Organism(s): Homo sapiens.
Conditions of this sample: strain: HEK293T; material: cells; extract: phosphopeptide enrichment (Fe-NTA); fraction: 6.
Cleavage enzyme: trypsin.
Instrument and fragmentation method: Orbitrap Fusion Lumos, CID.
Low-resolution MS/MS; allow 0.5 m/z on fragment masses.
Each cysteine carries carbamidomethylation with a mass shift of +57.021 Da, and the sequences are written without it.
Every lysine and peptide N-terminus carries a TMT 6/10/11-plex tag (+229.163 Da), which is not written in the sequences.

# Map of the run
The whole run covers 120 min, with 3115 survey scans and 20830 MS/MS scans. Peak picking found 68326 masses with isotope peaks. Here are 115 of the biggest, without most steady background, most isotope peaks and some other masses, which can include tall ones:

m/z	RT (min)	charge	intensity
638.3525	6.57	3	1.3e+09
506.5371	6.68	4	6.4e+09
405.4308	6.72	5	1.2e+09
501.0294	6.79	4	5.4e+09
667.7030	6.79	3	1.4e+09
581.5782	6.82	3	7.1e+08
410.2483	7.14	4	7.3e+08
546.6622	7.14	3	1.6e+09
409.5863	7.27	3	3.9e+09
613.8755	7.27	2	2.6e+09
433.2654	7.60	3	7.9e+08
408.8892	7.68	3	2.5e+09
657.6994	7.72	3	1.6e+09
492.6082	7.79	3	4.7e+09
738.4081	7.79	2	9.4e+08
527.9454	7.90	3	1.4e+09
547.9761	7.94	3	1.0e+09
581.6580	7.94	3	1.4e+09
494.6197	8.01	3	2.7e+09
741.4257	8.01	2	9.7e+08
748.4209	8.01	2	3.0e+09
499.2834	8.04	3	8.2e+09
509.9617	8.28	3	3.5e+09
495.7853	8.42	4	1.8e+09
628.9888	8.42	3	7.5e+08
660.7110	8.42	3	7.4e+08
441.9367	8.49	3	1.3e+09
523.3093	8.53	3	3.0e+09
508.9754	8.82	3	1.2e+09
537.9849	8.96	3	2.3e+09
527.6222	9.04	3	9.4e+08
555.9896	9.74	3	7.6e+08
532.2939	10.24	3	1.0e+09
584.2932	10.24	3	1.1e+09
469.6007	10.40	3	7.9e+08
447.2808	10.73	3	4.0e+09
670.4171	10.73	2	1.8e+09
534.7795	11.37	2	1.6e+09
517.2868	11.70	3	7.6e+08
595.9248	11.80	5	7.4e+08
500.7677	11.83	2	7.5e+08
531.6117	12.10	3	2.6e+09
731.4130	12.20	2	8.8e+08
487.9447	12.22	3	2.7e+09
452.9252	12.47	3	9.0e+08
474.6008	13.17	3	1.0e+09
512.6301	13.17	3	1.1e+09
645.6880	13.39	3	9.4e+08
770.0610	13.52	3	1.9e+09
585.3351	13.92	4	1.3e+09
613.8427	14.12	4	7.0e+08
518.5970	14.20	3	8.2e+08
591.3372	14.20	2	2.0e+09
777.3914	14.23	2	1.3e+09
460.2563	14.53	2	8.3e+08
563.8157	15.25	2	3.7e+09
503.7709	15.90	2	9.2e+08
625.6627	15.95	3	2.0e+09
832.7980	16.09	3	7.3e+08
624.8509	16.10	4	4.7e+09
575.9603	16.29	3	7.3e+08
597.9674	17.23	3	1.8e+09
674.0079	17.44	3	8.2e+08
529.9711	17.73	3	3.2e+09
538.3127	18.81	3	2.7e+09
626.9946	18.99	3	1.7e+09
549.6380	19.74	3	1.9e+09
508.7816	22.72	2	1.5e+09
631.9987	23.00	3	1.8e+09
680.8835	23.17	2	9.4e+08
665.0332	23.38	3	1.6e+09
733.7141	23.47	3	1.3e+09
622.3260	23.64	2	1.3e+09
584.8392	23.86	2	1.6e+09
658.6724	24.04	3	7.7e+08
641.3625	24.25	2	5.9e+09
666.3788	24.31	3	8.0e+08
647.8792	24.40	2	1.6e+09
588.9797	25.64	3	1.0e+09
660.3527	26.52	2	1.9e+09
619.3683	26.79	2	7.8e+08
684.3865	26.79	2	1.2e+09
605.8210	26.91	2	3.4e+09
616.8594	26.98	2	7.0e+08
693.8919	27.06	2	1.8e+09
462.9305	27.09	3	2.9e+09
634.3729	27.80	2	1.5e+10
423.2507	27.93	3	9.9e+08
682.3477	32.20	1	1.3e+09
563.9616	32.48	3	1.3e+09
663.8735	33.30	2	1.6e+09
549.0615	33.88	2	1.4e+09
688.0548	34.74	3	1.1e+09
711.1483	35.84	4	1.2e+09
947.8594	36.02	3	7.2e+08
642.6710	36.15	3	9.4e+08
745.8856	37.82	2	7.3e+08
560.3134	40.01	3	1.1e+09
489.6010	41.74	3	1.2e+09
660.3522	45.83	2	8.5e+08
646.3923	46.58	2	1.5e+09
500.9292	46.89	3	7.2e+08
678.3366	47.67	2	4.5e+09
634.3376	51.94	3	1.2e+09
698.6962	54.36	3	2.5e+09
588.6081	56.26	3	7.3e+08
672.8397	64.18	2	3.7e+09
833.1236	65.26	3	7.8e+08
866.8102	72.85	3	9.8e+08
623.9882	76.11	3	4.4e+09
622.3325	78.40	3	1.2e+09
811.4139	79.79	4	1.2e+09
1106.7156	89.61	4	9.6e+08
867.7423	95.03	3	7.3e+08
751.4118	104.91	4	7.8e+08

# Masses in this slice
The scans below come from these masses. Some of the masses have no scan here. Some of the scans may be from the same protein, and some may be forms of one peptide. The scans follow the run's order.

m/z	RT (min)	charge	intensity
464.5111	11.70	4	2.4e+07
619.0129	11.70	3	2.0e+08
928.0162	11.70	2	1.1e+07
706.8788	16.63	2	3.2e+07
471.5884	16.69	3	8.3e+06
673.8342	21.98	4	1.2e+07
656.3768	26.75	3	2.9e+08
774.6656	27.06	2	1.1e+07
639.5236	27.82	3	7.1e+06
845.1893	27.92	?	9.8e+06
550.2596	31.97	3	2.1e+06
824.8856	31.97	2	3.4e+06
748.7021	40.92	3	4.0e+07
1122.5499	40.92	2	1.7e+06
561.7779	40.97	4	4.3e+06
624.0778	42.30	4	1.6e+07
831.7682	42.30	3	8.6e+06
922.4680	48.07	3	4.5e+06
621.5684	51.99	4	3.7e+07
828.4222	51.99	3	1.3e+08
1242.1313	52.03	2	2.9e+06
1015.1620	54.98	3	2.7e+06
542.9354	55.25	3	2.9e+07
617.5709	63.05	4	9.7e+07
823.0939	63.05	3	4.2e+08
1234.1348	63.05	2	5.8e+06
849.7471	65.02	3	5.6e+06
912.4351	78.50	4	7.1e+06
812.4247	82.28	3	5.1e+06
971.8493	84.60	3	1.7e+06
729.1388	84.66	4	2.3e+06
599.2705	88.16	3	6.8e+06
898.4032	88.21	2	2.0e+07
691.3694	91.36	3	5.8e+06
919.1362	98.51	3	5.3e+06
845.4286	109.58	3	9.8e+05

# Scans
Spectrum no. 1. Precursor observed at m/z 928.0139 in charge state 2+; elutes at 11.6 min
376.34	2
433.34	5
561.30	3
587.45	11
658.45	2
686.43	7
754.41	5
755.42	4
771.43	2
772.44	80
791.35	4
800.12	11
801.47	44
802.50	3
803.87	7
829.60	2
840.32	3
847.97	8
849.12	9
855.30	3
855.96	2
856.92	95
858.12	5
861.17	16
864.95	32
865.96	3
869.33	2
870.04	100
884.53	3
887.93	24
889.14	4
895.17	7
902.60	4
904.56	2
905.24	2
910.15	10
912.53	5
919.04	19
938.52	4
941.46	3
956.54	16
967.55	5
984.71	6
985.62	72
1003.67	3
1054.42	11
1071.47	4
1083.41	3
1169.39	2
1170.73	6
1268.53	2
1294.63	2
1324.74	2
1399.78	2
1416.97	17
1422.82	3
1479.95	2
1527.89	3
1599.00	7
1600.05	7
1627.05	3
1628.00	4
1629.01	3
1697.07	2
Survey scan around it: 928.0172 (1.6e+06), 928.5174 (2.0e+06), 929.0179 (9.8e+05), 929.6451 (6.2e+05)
Top hit: KVDTT[Phospho]PNQGK
Conf.: firm, 99%
From: Ribosome-binding protein 1 (RRBP1, Q9P2E9)
Fragment assignments:
376.34	y1
433.34	y2
561.30	y3
587.45	b1
658.45	a2
686.43	b2
754.41	y5-H2O
772.44	y5
801.47	b3
802.50	b3 isotope
855.30	y6-H3PO4
884.53	b4-H2O
902.60	b4
919.04	precursor-H2O++
956.54	y7-H3PO4
985.62	b5-H3PO4
1054.42	y7
1071.47	y8-H3PO4
1083.41	b5
1169.39	y8
1170.73	y9-H3PO4
1268.53	y9
1294.63	b7
1324.74	b8-H3PO4
1422.82	b8

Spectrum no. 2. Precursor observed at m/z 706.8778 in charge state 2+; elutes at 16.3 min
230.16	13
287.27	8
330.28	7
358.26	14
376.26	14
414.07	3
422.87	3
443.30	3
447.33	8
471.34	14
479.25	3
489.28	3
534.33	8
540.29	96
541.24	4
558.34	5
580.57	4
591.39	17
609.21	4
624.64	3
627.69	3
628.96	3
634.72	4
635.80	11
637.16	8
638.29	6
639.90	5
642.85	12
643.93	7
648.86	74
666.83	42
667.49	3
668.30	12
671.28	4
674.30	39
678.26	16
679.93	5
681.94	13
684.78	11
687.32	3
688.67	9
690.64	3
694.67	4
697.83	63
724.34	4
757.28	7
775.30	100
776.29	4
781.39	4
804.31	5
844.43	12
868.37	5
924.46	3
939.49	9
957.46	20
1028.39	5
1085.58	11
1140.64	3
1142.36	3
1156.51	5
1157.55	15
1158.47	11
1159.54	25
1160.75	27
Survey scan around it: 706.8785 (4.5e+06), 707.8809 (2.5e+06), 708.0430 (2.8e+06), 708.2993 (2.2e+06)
Top hit: GALS[Phospho]PSGSAK
Conf.: firm, 99%
From: T-box transcription factor TBX2 (TBX2, Q13207)
Fragment assignments:
287.27	b1
330.28	a2
358.26	b2
376.26	y1
422.87	y7-H3PO4++
443.30	a3
447.33	y2
471.34	b3
479.25	y8-H3PO4++
534.33	y3
540.29	b4-H3PO4
541.24	b4-H3PO4 isotope
591.39	y4
638.29	b4
678.26	y5
697.83	precursor-H2O++
724.34	b6-H3PO4
775.30	y6
776.29	y6 isotope
781.39	b7-H3PO4
804.31	b6-H2O
844.43	y7-H3PO4
868.37	b8-H3PO4
924.46	y7-H2O
939.49	b9-H3PO4
957.46	y8-H3PO4

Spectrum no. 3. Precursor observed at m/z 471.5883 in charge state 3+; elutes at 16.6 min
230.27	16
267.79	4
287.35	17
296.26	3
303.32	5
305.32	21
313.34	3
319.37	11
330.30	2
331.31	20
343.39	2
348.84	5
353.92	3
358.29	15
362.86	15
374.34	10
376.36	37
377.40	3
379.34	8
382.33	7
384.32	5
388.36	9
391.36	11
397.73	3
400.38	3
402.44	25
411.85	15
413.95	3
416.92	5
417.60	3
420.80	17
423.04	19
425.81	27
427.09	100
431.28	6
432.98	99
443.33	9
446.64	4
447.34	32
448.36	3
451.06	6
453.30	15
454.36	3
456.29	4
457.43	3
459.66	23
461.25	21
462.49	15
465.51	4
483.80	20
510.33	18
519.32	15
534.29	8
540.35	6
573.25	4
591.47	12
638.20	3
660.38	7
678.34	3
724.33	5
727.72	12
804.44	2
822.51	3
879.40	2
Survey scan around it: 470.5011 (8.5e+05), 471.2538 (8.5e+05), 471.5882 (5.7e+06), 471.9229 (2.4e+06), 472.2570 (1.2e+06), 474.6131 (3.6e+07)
Same neutral mass as scan 2, in a different charge state and at about the same time. Shared peaks include scan 2's b1, b2, y1, y2, y3 and y4.
Top hit: GALS[Phospho]PSGSAK
Conf.: firm, 99%
From: T-box transcription factor TBX2 (TBX2, Q13207)
Fragment assignments:
267.79	y3++
287.35	b1
296.26	y4++
319.37	b5-H3PO4++
330.30	a2
358.29	b2
362.86	b6-H3PO4++
376.36	y1
377.40	y1 isotope
388.36	y6++
391.36	b7-H3PO4++
411.85	b6++
423.04	y7-H3PO4++
443.33	a3
447.34	y2
448.36	y2 isotope
453.30	b3-H2O
454.36	b3-H2O isotope
483.80	b8++
510.33	b9-H2O++
519.32	b9++ or y8-H2O++
534.29	y3
540.35	b4-H3PO4
591.47	y4
804.44	b6-H2O
822.51	b6
879.40	b7

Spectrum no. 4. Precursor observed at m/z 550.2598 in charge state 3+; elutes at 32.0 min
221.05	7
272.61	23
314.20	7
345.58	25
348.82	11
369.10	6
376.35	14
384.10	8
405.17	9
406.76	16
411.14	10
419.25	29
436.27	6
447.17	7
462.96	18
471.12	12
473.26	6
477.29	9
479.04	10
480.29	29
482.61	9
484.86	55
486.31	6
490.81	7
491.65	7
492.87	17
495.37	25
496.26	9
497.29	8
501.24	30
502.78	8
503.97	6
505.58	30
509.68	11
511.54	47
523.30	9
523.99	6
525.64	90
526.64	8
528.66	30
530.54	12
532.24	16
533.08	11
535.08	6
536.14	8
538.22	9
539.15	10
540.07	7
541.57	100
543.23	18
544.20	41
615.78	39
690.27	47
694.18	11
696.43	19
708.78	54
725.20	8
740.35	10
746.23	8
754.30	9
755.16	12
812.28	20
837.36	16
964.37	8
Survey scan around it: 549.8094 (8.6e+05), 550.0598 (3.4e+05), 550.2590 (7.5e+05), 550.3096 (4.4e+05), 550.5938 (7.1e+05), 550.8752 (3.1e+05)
Top hit: GQAGFFST[Phospho]PGGASR
Conf.: good, 95%
From: Exocyst complex component 8 (EXOC8, Q8IYI6)
Fragment assignments:
314.20	y7-H3PO4++
406.76	y8++
447.17	y5
462.96	b7++
480.29	y9++
486.31	b3
543.23	b4
544.20	y6
690.27	b5
694.18	b12++
725.20	y7
812.28	y8
837.36	b6

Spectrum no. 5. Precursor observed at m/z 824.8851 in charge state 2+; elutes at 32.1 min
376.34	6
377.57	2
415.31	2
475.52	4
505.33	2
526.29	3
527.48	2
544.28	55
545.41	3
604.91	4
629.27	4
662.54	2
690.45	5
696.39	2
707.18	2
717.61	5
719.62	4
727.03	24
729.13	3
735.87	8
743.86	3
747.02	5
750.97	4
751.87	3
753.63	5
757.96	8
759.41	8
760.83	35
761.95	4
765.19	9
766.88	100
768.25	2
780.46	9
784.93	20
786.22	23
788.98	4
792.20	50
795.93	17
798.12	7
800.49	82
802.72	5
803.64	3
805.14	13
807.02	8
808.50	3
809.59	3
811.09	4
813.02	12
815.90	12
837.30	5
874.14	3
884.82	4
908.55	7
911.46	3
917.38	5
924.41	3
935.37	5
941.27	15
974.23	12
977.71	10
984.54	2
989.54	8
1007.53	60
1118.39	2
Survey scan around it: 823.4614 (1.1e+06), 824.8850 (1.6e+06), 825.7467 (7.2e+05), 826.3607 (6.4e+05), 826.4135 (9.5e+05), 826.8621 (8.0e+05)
Top hit: GQAGFFST[Phospho]PGGASR
Conf.: good, 85%
Next best: another sequence or form (speculative, 15%)
From: Exocyst complex component 8 (EXOC8, Q8IYI6)
Fragment assignments:
415.31	b2
544.28	y6
545.41	y6 isotope
690.45	b5
809.59	a6
815.90	precursor-H2O++
924.41	b7
941.27	y9-H2O
1007.53	b8-H3PO4

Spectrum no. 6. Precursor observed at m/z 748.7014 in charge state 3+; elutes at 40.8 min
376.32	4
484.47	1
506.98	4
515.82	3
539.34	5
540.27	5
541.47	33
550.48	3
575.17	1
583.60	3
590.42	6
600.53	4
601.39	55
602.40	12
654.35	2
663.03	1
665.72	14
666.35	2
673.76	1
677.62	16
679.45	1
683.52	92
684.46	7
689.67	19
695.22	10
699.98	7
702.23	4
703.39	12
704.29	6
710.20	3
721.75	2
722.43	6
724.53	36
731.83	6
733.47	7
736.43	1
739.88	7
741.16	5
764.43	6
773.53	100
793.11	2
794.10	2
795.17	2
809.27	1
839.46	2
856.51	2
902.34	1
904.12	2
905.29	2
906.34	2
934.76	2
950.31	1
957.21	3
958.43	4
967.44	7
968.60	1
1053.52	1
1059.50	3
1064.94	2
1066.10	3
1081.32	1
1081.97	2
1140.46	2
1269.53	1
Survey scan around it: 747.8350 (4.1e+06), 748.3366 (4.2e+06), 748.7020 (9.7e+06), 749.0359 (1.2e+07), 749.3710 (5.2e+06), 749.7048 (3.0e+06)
Top hit: NWGAVVRS[Phospho]PEGT[Phospho]PQK
Conf.: good, 95%
From: Zinc finger C3HC-type protein 1 (ZC3HC1, Q86WB0)
Fragment assignments:
376.32	y1
506.98	b7++
541.47	b8-H3PO4++
601.39	y3
602.40	y3 isotope
695.22	y9++ or y10-H3PO4++
703.39	b10++
731.83	b11++
764.43	y4-H2O
773.53	b12-H3PO4++
794.10	y11++
967.44	y7-H3PO4

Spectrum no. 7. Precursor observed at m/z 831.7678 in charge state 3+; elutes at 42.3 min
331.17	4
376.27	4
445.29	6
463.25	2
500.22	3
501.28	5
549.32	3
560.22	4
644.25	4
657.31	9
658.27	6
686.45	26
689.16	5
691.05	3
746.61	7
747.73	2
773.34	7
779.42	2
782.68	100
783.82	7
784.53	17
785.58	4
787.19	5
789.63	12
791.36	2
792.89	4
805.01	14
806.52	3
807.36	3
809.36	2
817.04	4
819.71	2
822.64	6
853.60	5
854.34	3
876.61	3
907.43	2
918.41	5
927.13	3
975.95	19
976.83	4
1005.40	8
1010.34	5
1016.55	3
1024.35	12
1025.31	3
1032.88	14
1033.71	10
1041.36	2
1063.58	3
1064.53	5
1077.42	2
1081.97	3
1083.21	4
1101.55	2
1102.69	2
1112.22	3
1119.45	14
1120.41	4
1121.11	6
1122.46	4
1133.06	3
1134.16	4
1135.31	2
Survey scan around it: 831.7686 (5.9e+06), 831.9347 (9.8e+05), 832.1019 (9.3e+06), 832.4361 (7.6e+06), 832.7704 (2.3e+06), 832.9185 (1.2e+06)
Top hit: TPSEALWKPTHEDS[Phospho]K
Conf.: firm, 99%
From: General transcription factor 3C polypeptide 4 (GTF3C4, Q9UKN8)
Fragment assignments:
331.17	b1
376.27	y1
445.29	y2-H3PO4
644.25	b4
686.45	b8++
784.53	y9-H3PO4++
975.95	b13++
1024.35	y7-H3PO4 or y13-H2O++
1122.46	y7

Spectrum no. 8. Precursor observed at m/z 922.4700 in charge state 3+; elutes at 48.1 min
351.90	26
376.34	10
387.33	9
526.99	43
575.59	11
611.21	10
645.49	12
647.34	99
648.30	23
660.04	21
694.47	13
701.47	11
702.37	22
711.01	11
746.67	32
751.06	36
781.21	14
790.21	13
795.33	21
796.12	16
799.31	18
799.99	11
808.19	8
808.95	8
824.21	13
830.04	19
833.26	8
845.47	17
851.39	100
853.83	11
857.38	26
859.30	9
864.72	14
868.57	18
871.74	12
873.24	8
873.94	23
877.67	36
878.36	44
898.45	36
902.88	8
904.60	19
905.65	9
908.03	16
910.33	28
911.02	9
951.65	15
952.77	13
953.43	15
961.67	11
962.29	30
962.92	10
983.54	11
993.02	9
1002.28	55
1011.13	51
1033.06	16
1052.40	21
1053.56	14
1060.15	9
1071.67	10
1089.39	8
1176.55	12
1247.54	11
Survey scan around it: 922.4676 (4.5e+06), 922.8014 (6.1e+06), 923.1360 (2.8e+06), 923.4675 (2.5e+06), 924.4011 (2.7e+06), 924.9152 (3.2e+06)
Top hit: KDAPIS[Phospho]PASIASSSST[Phospho]PSSK
Conf.: fair, 70%
Next best: KDAPIS[Phospho]PASIASSSS[Phospho]TPSSK (speculative, 15%)
Same sequence; the site is what is uncertain.
From: Transducin-like enhancer protein 4 (TLE4, Q04727)
Fragment assignments (first sequence):
351.90	b2++
376.34	y1
387.33	b3++
526.99	b6-H3PO4++
647.34	y4
648.30	y4 isotope
660.04	b8++
702.37	b2
711.01	b10-H3PO4++ or y13-H3PO4++
746.67	b11-H3PO4++
751.06	b10-H2O++ or y13-H2O++
790.21	b12-H3PO4++
795.33	b11++
808.19	y14++
830.04	b12-H2O++
873.24	b13-H2O++
983.54	b5
1002.28	y7
1011.13	b16-H3PO4++
1060.15	b16++
1089.39	y8
1176.55	y9
1247.54	y10 or b7

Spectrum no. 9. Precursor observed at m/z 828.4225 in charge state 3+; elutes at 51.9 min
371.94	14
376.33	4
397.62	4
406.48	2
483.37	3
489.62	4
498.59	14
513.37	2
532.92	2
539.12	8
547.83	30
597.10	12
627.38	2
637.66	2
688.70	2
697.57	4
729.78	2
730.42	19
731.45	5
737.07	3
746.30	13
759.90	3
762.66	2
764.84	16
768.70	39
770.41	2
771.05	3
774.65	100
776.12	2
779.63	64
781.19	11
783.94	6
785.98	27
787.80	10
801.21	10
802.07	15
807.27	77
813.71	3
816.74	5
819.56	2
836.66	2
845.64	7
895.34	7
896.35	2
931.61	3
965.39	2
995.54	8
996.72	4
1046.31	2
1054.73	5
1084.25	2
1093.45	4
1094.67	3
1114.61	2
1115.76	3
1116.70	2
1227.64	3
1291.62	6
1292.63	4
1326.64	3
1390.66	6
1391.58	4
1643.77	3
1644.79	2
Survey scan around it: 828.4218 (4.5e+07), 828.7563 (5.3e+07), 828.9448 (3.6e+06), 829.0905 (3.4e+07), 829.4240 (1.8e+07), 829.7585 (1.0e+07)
Top hit: SM[Oxidation]GTGDTPGLEVPSS[Phospho]PLRK
Conf.: good, 95%
From: Zinc finger C3HC-type protein 1 (ZC3HC1, Q86WB0)
Fragment assignments:
371.94	y4++
376.33	y1
406.48	y5-H3PO4++
597.10	y8++
697.57	y11-H3PO4++
746.30	y11++ or y12-H3PO4++
785.98	y12-H2O++
787.80	b14++
845.64	y13++
895.34	b7
896.35	b7 isotope
931.61	y15++
995.54	y7-H3PO4
1054.73	b18++
1084.25	y18++
1093.45	y7
1291.62	b11
1292.63	b11 isotope
1390.66	b12
1391.58	b12 isotope
1643.77	b15-H3PO4
1644.79	b15-H3PO4 isotope

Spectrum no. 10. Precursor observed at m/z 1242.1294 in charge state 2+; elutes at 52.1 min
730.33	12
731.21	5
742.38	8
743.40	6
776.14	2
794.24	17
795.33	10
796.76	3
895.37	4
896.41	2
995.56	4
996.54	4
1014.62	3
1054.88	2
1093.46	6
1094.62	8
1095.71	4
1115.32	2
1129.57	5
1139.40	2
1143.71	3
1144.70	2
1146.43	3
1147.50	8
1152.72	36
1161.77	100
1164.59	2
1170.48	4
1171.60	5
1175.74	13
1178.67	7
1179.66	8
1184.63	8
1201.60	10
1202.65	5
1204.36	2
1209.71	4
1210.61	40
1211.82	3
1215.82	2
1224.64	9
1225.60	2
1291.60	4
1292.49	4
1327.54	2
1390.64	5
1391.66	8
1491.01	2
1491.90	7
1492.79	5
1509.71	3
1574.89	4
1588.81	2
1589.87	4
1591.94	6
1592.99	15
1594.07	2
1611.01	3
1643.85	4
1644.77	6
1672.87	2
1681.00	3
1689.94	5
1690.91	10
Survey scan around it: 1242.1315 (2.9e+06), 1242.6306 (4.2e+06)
Same neutral mass as scan 9, in a different charge state and at about the same time. Shared peaks include scan 9's b7, b11, b12 and y7.
Top hit: SM[Oxidation]GTGDTPGLEVPSS[Phospho]PLRK
Conf.: good, 95%
Next best: SM[Oxidation]GTGDTPGLEVPS[Phospho]SPLRK (speculative, 5%)
Same sequence; the site is what is uncertain.
From: Zinc finger C3HC-type protein 1 (ZC3HC1, Q86WB0)
Fragment assignments (first sequence):
742.38	y4
776.14	b6-H2O
794.24	b6
795.33	b6 isotope
895.37	b7
896.41	b7 isotope
995.56	y7-H3PO4
996.54	y6
1093.46	y7
1094.62	y8-H3PO4
1095.71	y8-H3PO4 isotope
1291.60	b11
1292.49	b11 isotope
1390.64	b12
1588.81	y12
1591.94	y13-H3PO4
1643.85	b15-H3PO4
1689.94	y13

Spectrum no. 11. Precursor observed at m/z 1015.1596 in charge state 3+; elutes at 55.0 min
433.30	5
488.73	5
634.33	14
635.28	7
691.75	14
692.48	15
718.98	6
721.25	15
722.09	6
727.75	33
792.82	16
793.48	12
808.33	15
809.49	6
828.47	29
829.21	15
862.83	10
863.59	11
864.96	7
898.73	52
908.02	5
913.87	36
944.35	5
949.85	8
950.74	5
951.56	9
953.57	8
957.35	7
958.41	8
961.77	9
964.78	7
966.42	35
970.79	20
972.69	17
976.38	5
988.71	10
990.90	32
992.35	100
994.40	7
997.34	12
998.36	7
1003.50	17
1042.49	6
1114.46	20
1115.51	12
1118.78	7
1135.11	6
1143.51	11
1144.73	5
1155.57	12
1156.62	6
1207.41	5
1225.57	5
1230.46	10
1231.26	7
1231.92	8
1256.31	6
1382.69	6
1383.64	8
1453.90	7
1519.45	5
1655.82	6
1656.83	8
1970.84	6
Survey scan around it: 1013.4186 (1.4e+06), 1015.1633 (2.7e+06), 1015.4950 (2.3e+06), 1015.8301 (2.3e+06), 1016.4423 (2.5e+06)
Top hit: QEIQEGQINIAMASASS[Phospho]PASSGGSGK
Conf.: tentative, 60%
Next best: QEIQEGQINIAMAS[Phospho]ASSPASSGGSGK (speculative, 20%); QEIQEGQINIAMASAS[Phospho]SPASSGGSGK (speculative, 10%)
Same sequence; the site is what is uncertain.
From: BRCA1-associated protein (BRAP, Q7Z569)
Fragment assignments (first sequence):
433.30	y2
488.73	y9++
634.33	y5
635.28	y5 isotope
691.75	b10++
721.25	y6 or y14-H2O++
792.82	b12++
808.33	y7
809.49	y7 isotope
828.47	b13++
862.83	b14-H2O++
898.73	b15-H2O++
958.41	y9-H2O
976.38	y9
992.35	y19-H2O++
1042.49	b7
1118.78	b19++
1143.51	y10
1155.57	b8
1230.46	y11
1382.69	b10
1453.90	b11
1655.82	b13

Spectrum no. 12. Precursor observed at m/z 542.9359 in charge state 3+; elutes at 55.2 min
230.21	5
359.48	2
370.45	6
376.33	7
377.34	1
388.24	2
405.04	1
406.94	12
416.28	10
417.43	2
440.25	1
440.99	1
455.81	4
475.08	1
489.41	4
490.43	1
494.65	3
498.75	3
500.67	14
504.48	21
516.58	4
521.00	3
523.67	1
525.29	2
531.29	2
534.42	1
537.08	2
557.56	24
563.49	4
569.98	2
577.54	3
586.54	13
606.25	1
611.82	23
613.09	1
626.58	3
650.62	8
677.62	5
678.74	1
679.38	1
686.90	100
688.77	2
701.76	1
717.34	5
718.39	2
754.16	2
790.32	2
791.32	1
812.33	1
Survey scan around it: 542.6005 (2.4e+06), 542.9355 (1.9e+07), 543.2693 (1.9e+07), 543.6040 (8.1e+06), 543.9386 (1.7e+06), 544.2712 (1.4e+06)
Top hit: Y[Phospho]LY[Phospho]PDIPK
Conf.: tentative, 50%
Next best: another sequence or form (tentative, 50%)
From: Signal transducer and activator of transcription 3 (STAT3, P40763) (or a close relative), if the peptide is right
Fragment assignments:
376.33	y1
377.34	y1 isotope
586.54	y3
626.58	b7++

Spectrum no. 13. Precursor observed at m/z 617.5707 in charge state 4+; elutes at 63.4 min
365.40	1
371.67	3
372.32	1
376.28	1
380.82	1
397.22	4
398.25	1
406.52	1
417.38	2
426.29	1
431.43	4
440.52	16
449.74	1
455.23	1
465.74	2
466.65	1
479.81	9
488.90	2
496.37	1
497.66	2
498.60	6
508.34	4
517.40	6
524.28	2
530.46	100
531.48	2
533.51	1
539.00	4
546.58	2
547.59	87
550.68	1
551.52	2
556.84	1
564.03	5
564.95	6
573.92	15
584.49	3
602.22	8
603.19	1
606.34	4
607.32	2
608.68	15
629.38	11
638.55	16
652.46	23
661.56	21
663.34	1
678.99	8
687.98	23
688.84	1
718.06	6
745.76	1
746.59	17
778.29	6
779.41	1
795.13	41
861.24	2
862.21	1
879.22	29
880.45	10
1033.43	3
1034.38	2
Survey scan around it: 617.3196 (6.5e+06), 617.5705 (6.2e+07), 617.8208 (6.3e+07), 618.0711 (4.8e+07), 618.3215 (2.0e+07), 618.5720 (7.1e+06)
Top hit: SMGTGDTPGLEVPSS[Phospho]PLRK
Conf.: good, 95%
From: Zinc finger C3HC-type protein 1 (ZC3HC1, Q86WB0)
Fragment assignments:
371.67	y4++
508.34	b9-H2O++
517.40	b9++
530.46	y12+++
547.59	y7++
564.95	b10-H2O++
573.92	b10++
606.34	b4
607.32	b4 isotope
629.38	b11-H2O++
638.55	b11++
652.46	y9-H2O++
661.56	y9++
678.99	b12-H2O++
687.98	b12++
746.59	y11++
778.29	b6
779.41	b6 isotope
795.13	y12++
879.22	b7
1033.43	b9
1034.38	b9 isotope

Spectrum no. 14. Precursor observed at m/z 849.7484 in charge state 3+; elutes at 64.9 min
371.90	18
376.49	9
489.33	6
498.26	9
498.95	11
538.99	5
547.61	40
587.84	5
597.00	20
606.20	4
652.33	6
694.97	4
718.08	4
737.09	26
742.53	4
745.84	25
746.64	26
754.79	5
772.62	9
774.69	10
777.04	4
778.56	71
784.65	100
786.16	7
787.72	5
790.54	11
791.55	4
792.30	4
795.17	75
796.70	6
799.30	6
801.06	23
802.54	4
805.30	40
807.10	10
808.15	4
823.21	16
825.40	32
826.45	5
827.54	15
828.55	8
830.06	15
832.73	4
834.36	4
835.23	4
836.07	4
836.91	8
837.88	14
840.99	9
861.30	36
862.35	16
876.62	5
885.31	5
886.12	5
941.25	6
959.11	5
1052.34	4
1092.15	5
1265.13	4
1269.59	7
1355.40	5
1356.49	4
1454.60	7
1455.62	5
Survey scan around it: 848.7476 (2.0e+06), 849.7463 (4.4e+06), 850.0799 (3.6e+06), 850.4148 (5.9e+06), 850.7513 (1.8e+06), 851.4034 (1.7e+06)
Relative to scan 13, the neutral mass is about 79.97 Da heavier. The peaks in common include scan 13's b4, b6, y4++, y11++ and y12++.
Top hit: SMGTGDT[Phospho]PGLEVPSS[Phospho]PLRK
Conf.: fair, 75%
Next best: SMGTGDT[Phospho]PGLEVPS[Phospho]SPLRK (speculative, 15%)
Same sequence; the site is what is uncertain.
From: Zinc finger C3HC-type protein 1 (ZC3HC1, Q86WB0)
Fragment assignments (first sequence):
371.90	y4++
376.49	y1
498.26	y11+++ or y7-H3PO4++
498.95	y6++
597.00	y8++
606.20	b4
718.08	y10++
742.53	y4
746.64	y11++
778.56	b6
795.17	y12++
861.30	b7-H3PO4
862.35	b7-H3PO4 isotope
1355.40	b11
1356.49	b11 isotope
1454.60	b12
1455.62	b12 isotope

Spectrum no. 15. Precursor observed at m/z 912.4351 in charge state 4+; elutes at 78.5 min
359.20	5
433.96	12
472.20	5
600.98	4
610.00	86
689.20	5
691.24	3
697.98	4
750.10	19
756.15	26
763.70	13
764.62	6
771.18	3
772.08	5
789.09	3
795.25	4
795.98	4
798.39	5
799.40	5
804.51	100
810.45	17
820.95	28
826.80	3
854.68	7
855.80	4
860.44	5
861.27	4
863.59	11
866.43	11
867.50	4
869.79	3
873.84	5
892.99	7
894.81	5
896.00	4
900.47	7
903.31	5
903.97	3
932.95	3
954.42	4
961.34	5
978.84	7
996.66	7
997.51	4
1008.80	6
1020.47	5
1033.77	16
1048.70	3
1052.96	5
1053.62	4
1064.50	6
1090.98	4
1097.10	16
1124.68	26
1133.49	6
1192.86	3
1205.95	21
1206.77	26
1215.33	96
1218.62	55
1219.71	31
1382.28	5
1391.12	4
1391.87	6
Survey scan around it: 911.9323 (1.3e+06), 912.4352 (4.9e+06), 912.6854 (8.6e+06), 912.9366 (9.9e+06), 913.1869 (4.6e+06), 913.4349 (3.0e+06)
Top hit: TSSDS[Phospho]ALHTSVMNPSPQDTYPGPTPPSILPSR
Conf.: speculative, 25%
Next best: TSS[Phospho]DSALHTSVMNPSPQDTYPGPTPPSILPSR (speculative, 20%); TS[Phospho]SDSALHTSVMNPSPQDTYPGPTPPSILPSR (speculative, 20%); TSSDSALHTS[Phospho]VMNPSPQDTYPGPTPPSILPSR (speculative, 10%); another sequence or form (speculative, 25%)
Same sequence; the site is what is uncertain.
From: CREB-regulated transcription coactivator 2 (CRTC2, Q53ET0)
Fragment assignments (first sequence):
359.20	y3
433.96	y8++
472.20	y4
610.00	y12++
763.70	b12++
772.08	b13-H3PO4++
863.59	y16++
866.43	y8
867.50	y8 isotope
1033.77	b18-H3PO4++
1064.50	y10
1124.68	b19-H2O++
1133.49	b19++
1205.95	b20-H2O++
1215.33	b20++
1218.62	y12

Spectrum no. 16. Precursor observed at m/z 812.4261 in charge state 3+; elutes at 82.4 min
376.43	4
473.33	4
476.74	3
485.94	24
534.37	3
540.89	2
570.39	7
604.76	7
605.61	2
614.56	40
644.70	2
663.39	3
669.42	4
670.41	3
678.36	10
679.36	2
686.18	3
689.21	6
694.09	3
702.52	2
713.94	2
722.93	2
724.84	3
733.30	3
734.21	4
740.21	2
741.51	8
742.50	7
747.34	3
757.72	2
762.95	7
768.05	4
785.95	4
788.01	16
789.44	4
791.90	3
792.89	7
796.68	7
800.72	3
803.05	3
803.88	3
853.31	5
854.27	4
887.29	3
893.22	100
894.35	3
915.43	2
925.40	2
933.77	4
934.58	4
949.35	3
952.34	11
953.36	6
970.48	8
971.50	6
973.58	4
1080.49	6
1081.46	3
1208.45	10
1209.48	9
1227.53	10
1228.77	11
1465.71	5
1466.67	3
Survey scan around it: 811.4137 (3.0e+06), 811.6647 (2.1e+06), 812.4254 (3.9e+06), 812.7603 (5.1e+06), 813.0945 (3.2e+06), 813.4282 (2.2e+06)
Top hit: SLT[Phospho]ELVQQPCPPIEASK
Conf.: tentative, 60%
Next best: S[Phospho]LTELVQQPCPPIEASK (tentative, 40%)
Same sequence; the site is what is uncertain.
From: Homeobox protein cut-like 1 (CUX1, P39880)
Fragment assignments (first sequence):
485.94	y7++
534.37	y3
614.56	y9++
663.39	y4
678.36	y10++
740.21	b4
791.90	y12++
853.31	b5
952.34	b6
953.36	b6 isotope
970.48	y7
971.50	y7 isotope
1080.49	b7
1081.46	b7 isotope
1208.45	b8
1209.48	b8 isotope
1227.53	y9

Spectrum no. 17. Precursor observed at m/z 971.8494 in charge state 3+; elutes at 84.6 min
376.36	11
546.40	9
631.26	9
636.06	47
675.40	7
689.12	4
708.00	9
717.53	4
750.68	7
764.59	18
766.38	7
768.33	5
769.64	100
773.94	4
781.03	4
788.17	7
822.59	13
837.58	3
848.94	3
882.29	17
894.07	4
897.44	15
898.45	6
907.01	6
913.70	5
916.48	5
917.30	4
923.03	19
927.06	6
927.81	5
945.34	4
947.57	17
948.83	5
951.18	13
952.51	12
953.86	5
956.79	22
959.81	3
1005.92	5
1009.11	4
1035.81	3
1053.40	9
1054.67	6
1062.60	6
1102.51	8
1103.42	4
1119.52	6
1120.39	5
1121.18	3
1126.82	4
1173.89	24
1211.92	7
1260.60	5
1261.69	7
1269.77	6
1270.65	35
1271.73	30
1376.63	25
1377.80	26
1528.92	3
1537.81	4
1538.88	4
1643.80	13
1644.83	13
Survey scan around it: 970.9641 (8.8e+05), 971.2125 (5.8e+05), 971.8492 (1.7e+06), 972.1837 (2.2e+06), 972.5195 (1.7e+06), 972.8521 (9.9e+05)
Top hit: TPIQVESS[Phospho]PQPGLPAGEQLEGLK
Conf.: good, 85%
Next best: TPIQVES[Phospho]SPQPGLPAGEQLEGLK (speculative, 15%)
Same sequence; the site is what is uncertain.
From: Cell division cycle-associated protein 3 (CDCA3, Q99618)
Fragment assignments (first sequence):
376.36	y1
546.40	y3
636.06	y10++
675.40	y4
768.33	b5
769.64	y13++
822.59	b13++
882.29	y15++
897.44	b6
1009.11	y17++
1053.40	b8-H3PO4
1054.67	b18-H2O++
1102.51	y8
1103.42	y8 isotope
1173.89	y9
1260.60	b22-H2O++
1269.77	b22++
1270.65	y10
1271.73	y10 isotope
1376.63	b10
1377.80	b10 isotope
1537.81	y13
1538.88	y13 isotope
1643.80	b13
1644.83	b13 isotope

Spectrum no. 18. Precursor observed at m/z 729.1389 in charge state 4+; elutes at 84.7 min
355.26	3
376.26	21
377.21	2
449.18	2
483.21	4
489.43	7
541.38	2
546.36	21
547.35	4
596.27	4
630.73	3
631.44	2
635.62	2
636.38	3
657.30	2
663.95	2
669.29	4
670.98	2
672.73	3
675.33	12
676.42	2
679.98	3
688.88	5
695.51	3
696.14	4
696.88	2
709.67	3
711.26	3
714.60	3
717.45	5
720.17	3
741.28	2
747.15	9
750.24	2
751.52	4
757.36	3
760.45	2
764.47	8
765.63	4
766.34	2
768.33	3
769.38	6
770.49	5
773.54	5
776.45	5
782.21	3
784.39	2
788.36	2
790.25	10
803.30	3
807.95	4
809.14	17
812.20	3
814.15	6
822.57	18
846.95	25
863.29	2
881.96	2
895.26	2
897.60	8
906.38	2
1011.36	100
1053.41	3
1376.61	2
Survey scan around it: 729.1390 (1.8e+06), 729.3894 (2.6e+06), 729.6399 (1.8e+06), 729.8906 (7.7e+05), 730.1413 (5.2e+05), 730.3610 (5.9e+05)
Same neutral mass as scan 17, at another charge and at about the same time. Recurring here: that scan's b5, b10, b13++, y1, y3, y4 and y13++.
Top hit: TPIQVESS[Phospho]PQPGLPAGEQLEGLK
Conf.: fair, 75%
Next best: TPIQVES[Phospho]SPQPGLPAGEQLEGLK (speculative, 20%)
Same sequence; the site is what is uncertain.
From: Cell division cycle-associated protein 3 (CDCA3, Q99618)
Fragment assignments (first sequence):
376.26	y1
377.21	y1 isotope
489.43	y2
541.38	b3
546.36	y3
547.35	y3 isotope
669.29	b4
675.33	y4
676.42	y4 isotope
751.52	b5-NH3
768.33	b5
769.38	y13++
773.54	b13-H3PO4++
788.36	y5
822.57	b13++
1053.41	b8-H3PO4
1376.61	b10

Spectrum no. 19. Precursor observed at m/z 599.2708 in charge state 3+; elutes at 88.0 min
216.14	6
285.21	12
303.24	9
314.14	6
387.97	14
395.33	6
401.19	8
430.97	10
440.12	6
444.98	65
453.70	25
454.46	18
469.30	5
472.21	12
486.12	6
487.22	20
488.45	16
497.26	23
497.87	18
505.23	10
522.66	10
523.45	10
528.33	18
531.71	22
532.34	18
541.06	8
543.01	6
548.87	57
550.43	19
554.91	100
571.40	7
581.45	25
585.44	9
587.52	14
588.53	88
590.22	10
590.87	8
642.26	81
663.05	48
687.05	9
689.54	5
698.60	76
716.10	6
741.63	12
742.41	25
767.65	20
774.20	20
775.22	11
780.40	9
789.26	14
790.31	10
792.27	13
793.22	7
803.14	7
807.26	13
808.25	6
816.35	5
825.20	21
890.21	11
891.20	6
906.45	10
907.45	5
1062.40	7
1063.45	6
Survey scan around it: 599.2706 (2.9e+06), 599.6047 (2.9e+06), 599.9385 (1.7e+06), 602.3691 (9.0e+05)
Top hit: IDFDSVSSIMASS[Phospho]Q
Conf.: good, 90%
Next best: IDFDSVSSIMAS[Phospho]SQ (speculative, 10%)
Same sequence; the site is what is uncertain.
From: Eukaryotic translation initiation factor 3 subunit K (EIF3K, Q9UBQ5)
Fragment assignments (first sequence):
216.14	y2-H3PO4
303.24	y3-H3PO4 or b3++
314.14	y2
401.19	y3
472.21	y4
497.26	b7++
505.23	y5-H3PO4
541.06	b8++
588.53	b9-H2O++
663.05	b10++
689.54	b11-H2O++
698.60	b11++
716.10	y6
792.27	y8-H3PO4
793.22	y8-H3PO4 isotope
803.14	y7
807.26	b5
808.25	b5 isotope
816.35	b13-H2O++
890.21	y8
891.20	y8 isotope
906.45	b6
907.45	b6 isotope

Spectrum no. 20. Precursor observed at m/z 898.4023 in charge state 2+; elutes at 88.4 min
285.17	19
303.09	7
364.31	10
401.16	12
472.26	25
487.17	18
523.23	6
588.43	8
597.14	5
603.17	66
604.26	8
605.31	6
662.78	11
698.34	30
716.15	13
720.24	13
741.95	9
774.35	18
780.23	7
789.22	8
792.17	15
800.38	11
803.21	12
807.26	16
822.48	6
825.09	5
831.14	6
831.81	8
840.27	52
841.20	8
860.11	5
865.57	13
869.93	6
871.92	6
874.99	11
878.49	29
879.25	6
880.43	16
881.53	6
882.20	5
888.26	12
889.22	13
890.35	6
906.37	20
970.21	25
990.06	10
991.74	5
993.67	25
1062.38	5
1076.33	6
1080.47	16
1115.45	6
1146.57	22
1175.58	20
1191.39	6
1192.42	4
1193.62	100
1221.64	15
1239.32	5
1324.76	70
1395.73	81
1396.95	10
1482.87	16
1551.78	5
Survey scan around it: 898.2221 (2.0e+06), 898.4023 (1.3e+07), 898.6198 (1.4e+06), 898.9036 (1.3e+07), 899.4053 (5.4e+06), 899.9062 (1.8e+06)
The same neutral mass as scan 19, at another charge and at about the same time. Recurring here: that scan's b5, b6, y3, y4, y6 and y7.
Top hit: IDFDSVSSIMASS[Phospho]Q
Conf.: firm, 98%
From: Eukaryotic translation initiation factor 3 subunit K (EIF3K, Q9UBQ5)
Fragment assignments:
303.09	y3-H3PO4
401.16	y3
472.26	y4
603.17	y5
604.26	y5 isotope
698.34	y6-H2O
716.15	y6
720.24	b4
789.22	b5-H2O
792.17	y8-H3PO4
803.21	y7
807.26	b5
878.49	a6
889.22	precursor-H2O++
906.37	b6
993.67	b7
1062.38	b8-H2O
1076.33	y10
1080.47	b8
1175.58	b9-H2O
1191.39	y11
1192.42	y11 isotope
1193.62	b9
1324.76	b10
1395.73	b11
1482.87	b12
1551.78	b13-H3PO4

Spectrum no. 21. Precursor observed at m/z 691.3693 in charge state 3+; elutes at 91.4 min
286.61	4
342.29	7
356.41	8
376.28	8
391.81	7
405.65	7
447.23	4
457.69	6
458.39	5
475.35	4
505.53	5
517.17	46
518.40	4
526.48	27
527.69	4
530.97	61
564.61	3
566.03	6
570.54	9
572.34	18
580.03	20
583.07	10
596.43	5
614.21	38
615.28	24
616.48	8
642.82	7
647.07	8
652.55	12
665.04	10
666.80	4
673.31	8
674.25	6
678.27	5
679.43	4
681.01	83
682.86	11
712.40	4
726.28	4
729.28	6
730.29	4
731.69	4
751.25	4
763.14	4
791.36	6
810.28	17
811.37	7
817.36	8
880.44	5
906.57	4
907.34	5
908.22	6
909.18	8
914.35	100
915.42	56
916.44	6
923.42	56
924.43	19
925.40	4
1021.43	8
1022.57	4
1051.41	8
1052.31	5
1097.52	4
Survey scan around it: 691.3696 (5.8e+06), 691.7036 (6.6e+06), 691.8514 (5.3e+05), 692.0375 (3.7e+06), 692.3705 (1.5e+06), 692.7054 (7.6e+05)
Top hit: DSLS[Phospho]PVLHPSDLILTR
Conf.: tentative, 60%
Next best: DS[Phospho]LSPVLHPSDLILTR (speculative, 25%)
Same sequence; the site is what is uncertain.
From: GPN-loop GTPase 1 (GPN1, Q9HCN4)
Fragment assignments (first sequence):
457.69	y8++
517.17	a3
526.48	y9++
530.97	b8-H3PO4++
570.54	b8-H2O++ or y15-H2O+++
580.03	b8++
583.07	y10++
614.21	b4-H3PO4
615.28	y5
681.01	y12++
729.28	b11++
810.28	b6-H3PO4
811.37	b6-H3PO4 isotope
817.36	y7
908.22	b6
914.35	y8
915.42	y8 isotope
923.42	b7-H3PO4
924.43	b7-H3PO4 isotope
1021.43	b7
1022.57	b7 isotope
1051.41	y9
1052.31	y9 isotope

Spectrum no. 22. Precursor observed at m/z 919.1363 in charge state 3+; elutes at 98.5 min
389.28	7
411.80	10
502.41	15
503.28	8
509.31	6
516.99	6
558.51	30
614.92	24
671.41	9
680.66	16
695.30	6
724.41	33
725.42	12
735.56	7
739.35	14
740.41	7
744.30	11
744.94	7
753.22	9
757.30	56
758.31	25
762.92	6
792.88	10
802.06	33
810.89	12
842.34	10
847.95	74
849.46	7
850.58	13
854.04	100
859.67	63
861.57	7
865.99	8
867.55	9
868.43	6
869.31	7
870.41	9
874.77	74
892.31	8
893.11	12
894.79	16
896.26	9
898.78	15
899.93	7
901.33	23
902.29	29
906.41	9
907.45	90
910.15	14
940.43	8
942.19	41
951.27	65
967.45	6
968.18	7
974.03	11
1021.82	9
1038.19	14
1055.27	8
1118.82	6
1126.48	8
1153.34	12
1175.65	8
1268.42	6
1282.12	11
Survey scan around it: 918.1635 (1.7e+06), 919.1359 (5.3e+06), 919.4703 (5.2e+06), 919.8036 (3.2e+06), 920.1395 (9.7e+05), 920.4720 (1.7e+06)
Top hit: VLGRS[Phospho]PLTILQDDNS[Phospho]PGTLTLR
Conf.: fair, 80%
Next best: VLGRSPLT[Phospho]ILQDDNS[Phospho]PGTLTLR (speculative, 15%)
Same sequence; the site is what is uncertain.
From: Cell division cycle-associated protein 3 (CDCA3, Q99618)
Fragment assignments (first sequence):
389.28	y3
516.99	b7++
680.66	b10++
695.30	b11-H3PO4++
724.41	b5-H3PO4
725.42	b5-H3PO4 isotope
739.35	y7-H2O or y20-H3PO4+++
744.30	b11++
753.22	y19+++ or b12-H3PO4++
757.30	y7
758.31	y7 isotope
762.92	y14-H3PO4++
792.88	b12-H2O++
802.06	b12++
859.67	b13++
867.55	b14-H3PO4++
901.33	b6-H2O
902.29	b6-NH3
907.45	b14-H2O++
940.43	y9-H3PO4
951.27	b15-H3PO4++
967.45	y17++
1038.19	y9
1055.27	y10-H3PO4
1153.34	y10
1268.42	y11
1282.12	b21-H2O++

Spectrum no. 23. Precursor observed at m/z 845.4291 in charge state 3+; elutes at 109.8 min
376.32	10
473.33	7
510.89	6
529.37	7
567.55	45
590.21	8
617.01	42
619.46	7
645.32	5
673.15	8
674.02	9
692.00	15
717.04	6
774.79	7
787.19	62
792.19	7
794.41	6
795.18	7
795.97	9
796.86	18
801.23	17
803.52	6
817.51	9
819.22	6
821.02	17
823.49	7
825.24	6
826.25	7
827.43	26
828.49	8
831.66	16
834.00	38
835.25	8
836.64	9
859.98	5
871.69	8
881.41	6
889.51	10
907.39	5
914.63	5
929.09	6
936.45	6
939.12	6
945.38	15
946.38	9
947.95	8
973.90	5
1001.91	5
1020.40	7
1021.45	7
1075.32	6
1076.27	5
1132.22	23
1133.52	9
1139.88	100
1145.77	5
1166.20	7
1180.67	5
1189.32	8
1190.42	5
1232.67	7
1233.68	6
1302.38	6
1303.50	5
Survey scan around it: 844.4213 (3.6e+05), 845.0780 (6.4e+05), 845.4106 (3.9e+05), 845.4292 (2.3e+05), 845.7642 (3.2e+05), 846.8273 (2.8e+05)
Top hit: IYLTADNLVLNLQDES[Phospho]FTR
Conf.: fair, 65%
Next best: IYLTADNLVLNLQDESFT[Phospho]R (speculative, 20%)
Same sequence; the site is what is uncertain.
From: Prohibitin-2 (PHB2, Q99623)
Fragment assignments (first sequence):
567.55	b8++
590.21	y4
617.01	b9++
619.46	b3
787.19	b12++
823.49	y14-H3PO4++
834.00	y6
1020.40	b7
1075.32	y8
1076.27	y8 isotope
1133.52	b8
1180.67	b18++
1189.32	y9
1190.42	y9 isotope
1232.67	b9
1233.68	b9 isotope
1302.38	y10

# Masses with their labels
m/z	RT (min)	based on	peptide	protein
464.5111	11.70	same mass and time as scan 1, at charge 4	KVDTT[Phospho]PNQGK	RRBP1
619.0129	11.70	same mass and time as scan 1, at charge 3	KVDTT[Phospho]PNQGK	RRBP1
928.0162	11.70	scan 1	KVDTT[Phospho]PNQGK	RRBP1
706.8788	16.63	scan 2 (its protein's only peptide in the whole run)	GALS[Phospho]PSGSAK	TBX2 (rests on one peptide)
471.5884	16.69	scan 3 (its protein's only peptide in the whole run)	GALS[Phospho]PSGSAK	TBX2 (rests on one peptide)
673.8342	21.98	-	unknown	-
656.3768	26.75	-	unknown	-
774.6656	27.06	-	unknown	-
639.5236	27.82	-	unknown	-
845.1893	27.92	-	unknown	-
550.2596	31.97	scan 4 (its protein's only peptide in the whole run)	GQAGFFST[Phospho]PGGASR	EXOC8 (rests on one peptide)
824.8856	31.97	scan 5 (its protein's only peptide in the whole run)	GQAGFFST[Phospho]PGGASR	EXOC8 (rests on one peptide)
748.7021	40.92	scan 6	NWGAVVRS[Phospho]PEGT[Phospho]PQK	ZC3HC1
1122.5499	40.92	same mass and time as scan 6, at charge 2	NWGAVVRS[Phospho]PEGT[Phospho]PQK	ZC3HC1
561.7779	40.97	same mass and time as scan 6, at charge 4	NWGAVVRS[Phospho]PEGT[Phospho]PQK	ZC3HC1
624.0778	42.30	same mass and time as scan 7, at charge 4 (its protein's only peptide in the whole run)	TPSEALWKPTHEDS[Phospho]K	GTF3C4 (rests on one peptide)
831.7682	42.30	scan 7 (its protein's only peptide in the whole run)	TPSEALWKPTHEDS[Phospho]K	GTF3C4 (rests on one peptide)
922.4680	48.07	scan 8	KDAPIS[Phospho]PASIASSSST[Phospho]PSSK (site uncertain)	TLE4
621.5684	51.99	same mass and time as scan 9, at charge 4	SM[Oxidation]GTGDTPGLEVPSS[Phospho]PLRK	ZC3HC1
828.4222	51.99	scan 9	SM[Oxidation]GTGDTPGLEVPSS[Phospho]PLRK	ZC3HC1
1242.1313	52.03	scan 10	SM[Oxidation]GTGDTPGLEVPSS[Phospho]PLRK (site uncertain)	ZC3HC1
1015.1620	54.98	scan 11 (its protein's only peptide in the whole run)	QEIQEGQINIAMASASS[Phospho]PASSGGSGK (site uncertain)	BRAP (rests on one peptide)
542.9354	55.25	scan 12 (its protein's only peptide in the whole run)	Y[Phospho]LY[Phospho]PDIPK (uncertain)	STAT3 (or a close relative), if the peptide is right (rests on one peptide)
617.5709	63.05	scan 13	SMGTGDTPGLEVPSS[Phospho]PLRK	ZC3HC1
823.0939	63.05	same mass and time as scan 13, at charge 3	SMGTGDTPGLEVPSS[Phospho]PLRK	ZC3HC1
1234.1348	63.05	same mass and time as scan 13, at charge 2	SMGTGDTPGLEVPSS[Phospho]PLRK	ZC3HC1
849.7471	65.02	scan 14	SMGTGDT[Phospho]PGLEVPSS[Phospho]PLRK (site uncertain)	ZC3HC1
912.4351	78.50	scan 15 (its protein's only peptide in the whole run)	TSSDS[Phospho]ALHTSVMNPSPQDTYPGPTPPSILPSR (site uncertain)	CRTC2 (rests on one peptide)
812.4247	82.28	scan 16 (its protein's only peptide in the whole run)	SLT[Phospho]ELVQQPCPPIEASK (site uncertain)	CUX1 (rests on one peptide)
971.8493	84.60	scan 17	TPIQVESS[Phospho]PQPGLPAGEQLEGLK (site uncertain)	CDCA3
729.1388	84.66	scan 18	TPIQVESS[Phospho]PQPGLPAGEQLEGLK (site uncertain)	CDCA3
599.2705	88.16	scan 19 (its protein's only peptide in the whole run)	IDFDSVSSIMASS[Phospho]Q (site uncertain)	EIF3K (rests on one peptide)
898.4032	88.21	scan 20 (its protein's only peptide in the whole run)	IDFDSVSSIMASS[Phospho]Q	EIF3K (rests on one peptide)
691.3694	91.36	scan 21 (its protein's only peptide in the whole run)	DSLS[Phospho]PVLHPSDLILTR (site uncertain)	GPN1 (rests on one peptide)
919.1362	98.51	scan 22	VLGRS[Phospho]PLTILQDDNS[Phospho]PGTLTLR (site uncertain)	CDCA3
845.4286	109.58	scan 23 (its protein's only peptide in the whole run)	IYLTADNLVLNLQDES[Phospho]FTR (site uncertain)	PHB2 (rests on one peptide)

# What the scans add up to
- Scans 6, 9, 10, 13 and 14: 2 peptides of Zinc finger C3HC-type protein 1 (ZC3HC1, Q86WB0). These scans cover residues 17-31 and 381-399 of its 502 residues.
- Scans 17, 18 and 22: 2 peptides of Cell division cycle-associated protein 3 (CDCA3, Q99618). These scans cover residues 37-59 and 195-216 of its 268 residues.